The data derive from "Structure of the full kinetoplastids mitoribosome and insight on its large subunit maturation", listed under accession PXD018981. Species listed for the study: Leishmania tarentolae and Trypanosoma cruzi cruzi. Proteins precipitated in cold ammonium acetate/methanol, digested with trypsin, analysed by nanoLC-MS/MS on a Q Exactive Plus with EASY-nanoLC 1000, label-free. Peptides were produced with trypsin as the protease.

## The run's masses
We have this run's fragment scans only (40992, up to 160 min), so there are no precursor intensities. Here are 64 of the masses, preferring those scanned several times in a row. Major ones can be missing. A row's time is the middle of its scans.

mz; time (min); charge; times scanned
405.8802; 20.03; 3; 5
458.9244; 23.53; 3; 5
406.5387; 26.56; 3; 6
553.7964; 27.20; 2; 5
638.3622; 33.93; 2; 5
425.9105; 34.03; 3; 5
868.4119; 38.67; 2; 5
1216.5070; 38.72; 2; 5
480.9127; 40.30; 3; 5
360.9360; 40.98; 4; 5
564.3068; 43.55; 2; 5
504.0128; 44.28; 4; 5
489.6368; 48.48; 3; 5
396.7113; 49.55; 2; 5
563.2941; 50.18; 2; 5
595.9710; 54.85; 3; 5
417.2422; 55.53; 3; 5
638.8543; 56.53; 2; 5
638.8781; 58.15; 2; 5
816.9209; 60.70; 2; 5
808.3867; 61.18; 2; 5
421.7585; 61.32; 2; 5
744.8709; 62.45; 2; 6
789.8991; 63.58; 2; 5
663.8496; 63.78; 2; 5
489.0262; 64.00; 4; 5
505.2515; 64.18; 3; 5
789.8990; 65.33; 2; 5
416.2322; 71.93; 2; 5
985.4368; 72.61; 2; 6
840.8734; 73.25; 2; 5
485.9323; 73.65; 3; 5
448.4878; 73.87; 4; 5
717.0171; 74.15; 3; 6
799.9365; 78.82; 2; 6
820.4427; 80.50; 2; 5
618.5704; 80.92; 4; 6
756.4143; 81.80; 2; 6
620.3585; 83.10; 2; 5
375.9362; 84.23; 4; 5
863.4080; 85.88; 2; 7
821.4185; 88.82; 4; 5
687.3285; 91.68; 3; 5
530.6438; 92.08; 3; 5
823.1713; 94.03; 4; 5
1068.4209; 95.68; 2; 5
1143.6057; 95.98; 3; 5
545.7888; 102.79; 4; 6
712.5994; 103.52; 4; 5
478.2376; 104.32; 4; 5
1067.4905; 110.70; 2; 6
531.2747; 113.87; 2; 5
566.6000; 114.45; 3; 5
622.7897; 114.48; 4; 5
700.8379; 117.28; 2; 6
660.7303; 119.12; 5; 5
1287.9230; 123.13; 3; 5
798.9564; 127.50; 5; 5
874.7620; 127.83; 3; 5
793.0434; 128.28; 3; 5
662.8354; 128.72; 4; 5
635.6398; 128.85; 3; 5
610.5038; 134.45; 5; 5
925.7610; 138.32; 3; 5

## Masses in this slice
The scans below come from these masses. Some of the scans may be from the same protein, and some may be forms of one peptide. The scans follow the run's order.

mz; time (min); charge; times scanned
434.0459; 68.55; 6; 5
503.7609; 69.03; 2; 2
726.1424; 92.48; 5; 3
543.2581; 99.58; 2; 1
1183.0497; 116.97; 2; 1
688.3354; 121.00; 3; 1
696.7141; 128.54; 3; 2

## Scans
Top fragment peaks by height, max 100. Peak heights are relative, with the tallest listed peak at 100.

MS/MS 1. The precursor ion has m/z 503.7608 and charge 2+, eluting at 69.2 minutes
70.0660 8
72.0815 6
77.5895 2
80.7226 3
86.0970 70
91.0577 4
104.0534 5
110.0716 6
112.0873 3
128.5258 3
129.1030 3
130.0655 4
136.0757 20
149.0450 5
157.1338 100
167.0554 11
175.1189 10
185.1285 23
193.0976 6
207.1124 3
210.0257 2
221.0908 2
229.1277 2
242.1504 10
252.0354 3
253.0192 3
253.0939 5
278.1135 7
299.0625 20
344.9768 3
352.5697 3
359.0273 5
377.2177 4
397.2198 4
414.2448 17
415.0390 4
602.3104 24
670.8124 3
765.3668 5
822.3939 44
Ion assignments: [(175.1189, "y1"), (414.2448, "y4"), (602.3104, "y6"), (765.3668, "y7"), (822.3939, "y8"), (185.1285, "b2"), (242.1504, "b3"), (229.1277, "y2-NH3"), (397.2198, "y4-NH3"), (157.1338, "a2"), (193.0976, "internal-GY-CO"), (221.0908, "internal-GY"), (278.1135, "internal-GYG"), (70.0660, "imm P"), (86.0970, "imm L/I"), (104.0534, "imm M"), (112.0873, "imm R-NH3"), (136.0757, "imm Y")]
ID: AIGYGMPAAR (0.99)

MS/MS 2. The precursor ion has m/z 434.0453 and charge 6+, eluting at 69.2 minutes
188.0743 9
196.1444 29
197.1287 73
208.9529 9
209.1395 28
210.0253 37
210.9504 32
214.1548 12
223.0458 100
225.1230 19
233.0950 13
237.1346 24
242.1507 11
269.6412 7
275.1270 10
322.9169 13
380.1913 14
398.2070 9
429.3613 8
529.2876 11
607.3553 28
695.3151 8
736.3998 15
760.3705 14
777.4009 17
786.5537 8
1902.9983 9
Ion assignments: none made
ID: none found

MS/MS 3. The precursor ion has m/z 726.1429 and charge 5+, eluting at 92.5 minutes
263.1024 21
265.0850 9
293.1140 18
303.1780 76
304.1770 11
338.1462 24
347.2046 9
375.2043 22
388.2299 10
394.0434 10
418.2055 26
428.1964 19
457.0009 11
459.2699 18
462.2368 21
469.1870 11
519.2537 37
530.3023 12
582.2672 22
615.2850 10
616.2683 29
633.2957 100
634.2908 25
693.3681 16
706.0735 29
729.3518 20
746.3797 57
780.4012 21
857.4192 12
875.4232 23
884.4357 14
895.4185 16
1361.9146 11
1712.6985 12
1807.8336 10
Ion assignments: none made
ID: no reliable match

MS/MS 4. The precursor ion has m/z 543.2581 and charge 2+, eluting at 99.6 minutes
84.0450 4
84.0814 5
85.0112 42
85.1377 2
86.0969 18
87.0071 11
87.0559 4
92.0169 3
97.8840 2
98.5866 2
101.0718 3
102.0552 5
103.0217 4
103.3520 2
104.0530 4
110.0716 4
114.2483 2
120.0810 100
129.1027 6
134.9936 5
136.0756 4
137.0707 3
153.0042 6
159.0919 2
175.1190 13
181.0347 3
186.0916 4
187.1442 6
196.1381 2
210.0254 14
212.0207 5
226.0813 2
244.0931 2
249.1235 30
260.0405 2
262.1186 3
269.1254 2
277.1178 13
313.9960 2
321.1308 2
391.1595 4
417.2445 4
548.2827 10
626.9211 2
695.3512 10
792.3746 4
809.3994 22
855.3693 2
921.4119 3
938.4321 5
Ion assignments: [(175.1190, "y1"), (417.2445, "y3"), (548.2827, "y4"), (695.3512, "y5"), (809.3994, "y6"), (938.4321, "y7"), (277.1178, "b2"), (391.1595, "b3"), (792.3746, "y6-NH3"), (921.4119, "y7-NH3"), (249.1235, "a2"), (226.0813, "internal-EN-H2O"), (244.0931, "internal-EN"), (262.1186, "internal-NF"), (84.0450, "imm E-H2O"), (86.0969, "imm L/I"), (87.0559, "imm N"), (102.0552, "imm E"), (104.0530, "imm M"), (120.0810, "imm F")]
ID: FENFMIER (0.99)

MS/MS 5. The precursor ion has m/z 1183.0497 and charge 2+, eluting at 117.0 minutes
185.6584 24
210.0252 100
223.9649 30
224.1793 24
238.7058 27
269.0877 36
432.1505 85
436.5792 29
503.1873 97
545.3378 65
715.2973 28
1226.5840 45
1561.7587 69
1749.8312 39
Ion assignments: [(545.3378, "y5"), (1226.5840, "y11"), (1561.7587, "y14"), (1749.8312, "y16"), (269.0877, "b3"), (432.1505, "b4"), (503.1873, "b5")]
ID: N[-17.0265]NGYAISTPTHSQYMGDGILSR (0.20); else NN[-17.0265]GYAISTPTHSQYMGDGILSR (0.20)

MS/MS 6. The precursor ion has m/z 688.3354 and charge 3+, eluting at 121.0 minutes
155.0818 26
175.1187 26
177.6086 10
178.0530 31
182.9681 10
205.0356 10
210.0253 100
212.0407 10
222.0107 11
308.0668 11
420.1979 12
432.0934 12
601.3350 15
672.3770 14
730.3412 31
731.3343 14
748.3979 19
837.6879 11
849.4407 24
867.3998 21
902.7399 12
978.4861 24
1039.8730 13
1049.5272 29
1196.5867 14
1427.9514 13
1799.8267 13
Ion assignments: [(175.1187, "y1"), (601.3350, "y5"), (748.3979, "y6"), (849.4407, "y7"), (978.4861, "y8"), (1049.5272, "y9"), (1196.5867, "y10"), (730.3412, "b6"), (867.3998, "b7")]
ID: SRDEIEHFAETFSPIER (0.99)

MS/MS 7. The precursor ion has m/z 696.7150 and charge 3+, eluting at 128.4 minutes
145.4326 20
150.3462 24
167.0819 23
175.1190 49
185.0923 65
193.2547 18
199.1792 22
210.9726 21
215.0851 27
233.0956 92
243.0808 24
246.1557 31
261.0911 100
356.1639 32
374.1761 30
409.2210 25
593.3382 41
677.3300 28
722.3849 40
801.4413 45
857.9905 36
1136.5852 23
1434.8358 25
Ion assignments: [(175.1190, "y1"), (409.2210, "y3"), (593.3382, "y5"), (722.3849, "y6"), (801.4413, "y14++"), (857.9905, "y15++"), (261.0911, "b2"), (374.1761, "b3"), (243.0808, "b2-H2O"), (356.1639, "b3-H2O"), (1136.5852, "b10-H2O"), (233.0956, "a2")]
ID: EMILNSNRPVLVEALAYR (0.90)

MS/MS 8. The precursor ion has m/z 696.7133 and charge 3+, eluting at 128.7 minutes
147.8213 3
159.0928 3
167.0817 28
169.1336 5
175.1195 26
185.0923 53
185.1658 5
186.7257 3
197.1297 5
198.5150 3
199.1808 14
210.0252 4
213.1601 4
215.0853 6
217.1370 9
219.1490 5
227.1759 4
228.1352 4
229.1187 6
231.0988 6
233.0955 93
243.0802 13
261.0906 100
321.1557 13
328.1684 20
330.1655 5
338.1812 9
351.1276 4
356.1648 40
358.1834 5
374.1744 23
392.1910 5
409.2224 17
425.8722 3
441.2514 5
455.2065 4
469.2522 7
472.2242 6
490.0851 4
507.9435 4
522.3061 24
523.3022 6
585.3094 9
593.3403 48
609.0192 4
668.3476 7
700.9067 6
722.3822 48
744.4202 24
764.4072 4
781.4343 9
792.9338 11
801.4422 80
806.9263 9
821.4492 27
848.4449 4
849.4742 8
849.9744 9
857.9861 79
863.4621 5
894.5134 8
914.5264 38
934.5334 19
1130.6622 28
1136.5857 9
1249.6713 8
Same precursor as scan 7 and at about the same time. The peaks in common include scan 7's b2, b3, y1, y3, y5, y6, y14++ and y15++.
Ion assignments: [(175.1195, "y1"), (338.1812, "y2"), (409.2224, "y3"), (522.3061, "y4"), (593.3403, "y5"), (722.3822, "y6"), (821.4492, "y7"), (934.5334, "y8"), (1130.6622, "y10"), (700.9067, "y12++"), (744.4202, "y13++"), (801.4422, "y14++"), (857.9861, "y15++"), (914.5264, "y16++"), (261.0906, "b2"), (374.1744, "b3"), (321.1557, "y2-NH3"), (392.1910, "y3-NH3"), (792.9338, "y14-NH3++"), (849.4742, "y15-NH3++"), (243.0802, "b2-H2O"), (356.1648, "b3-H2O"), (469.2522, "b4-H2O"), (1136.5857, "b10-H2O"), (1249.6713, "b11-H2O"), (233.0955, "a2"), (169.1336, "internal-PV-CO"), (185.1658, "internal-VL-CO"), (197.1297, "internal-PV"), (199.1808, "internal-IL-CO"), (213.1601, "internal-VL"), (227.1759, "internal-IL"), (228.1352, "internal-LN"), (229.1187, "internal-VE"), (358.1834, "internal-SNR"), (472.2242, "internal-NSNR"), (849.9744, "y15-NH3++ iso1")]
ID: EMILNSNRPVLVEALAYR (0.99)

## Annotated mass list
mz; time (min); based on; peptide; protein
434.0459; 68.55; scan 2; unknown; -
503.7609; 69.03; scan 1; AIGYGMPAAR; 2-oxoisovalerate dehydrogenase subunit alpha (A0A640KG17)
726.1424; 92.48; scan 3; unknown; -
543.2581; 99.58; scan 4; FENFMIER; 2-oxoisovalerate dehydrogenase subunit alpha (A0A640KG17)
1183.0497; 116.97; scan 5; N[-17.0265]NGYAISTPTHSQYMGDGILSR (only a guess); 2-oxoisovalerate dehydrogenase subunit alpha (A0A640KG17), if the peptide is right
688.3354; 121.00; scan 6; SRDEIEHFAETFSPIER; 2-oxoisovalerate dehydrogenase subunit alpha (A0A640KG17)
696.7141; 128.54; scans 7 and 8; EMILNSNRPVLVEALAYR; 2-oxoisovalerate dehydrogenase subunit alpha (A0A640KG17)

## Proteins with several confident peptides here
- Scans 1, 4, 6, 7 and 8: 4 peptides of 2-oxoisovalerate dehydrogenase subunit alpha (LtaPh_2116300, A0A640KG17). These scans cover residues 324-333, 351-368 and 383-407 of its 479 residues. Scan 5 may belong here too.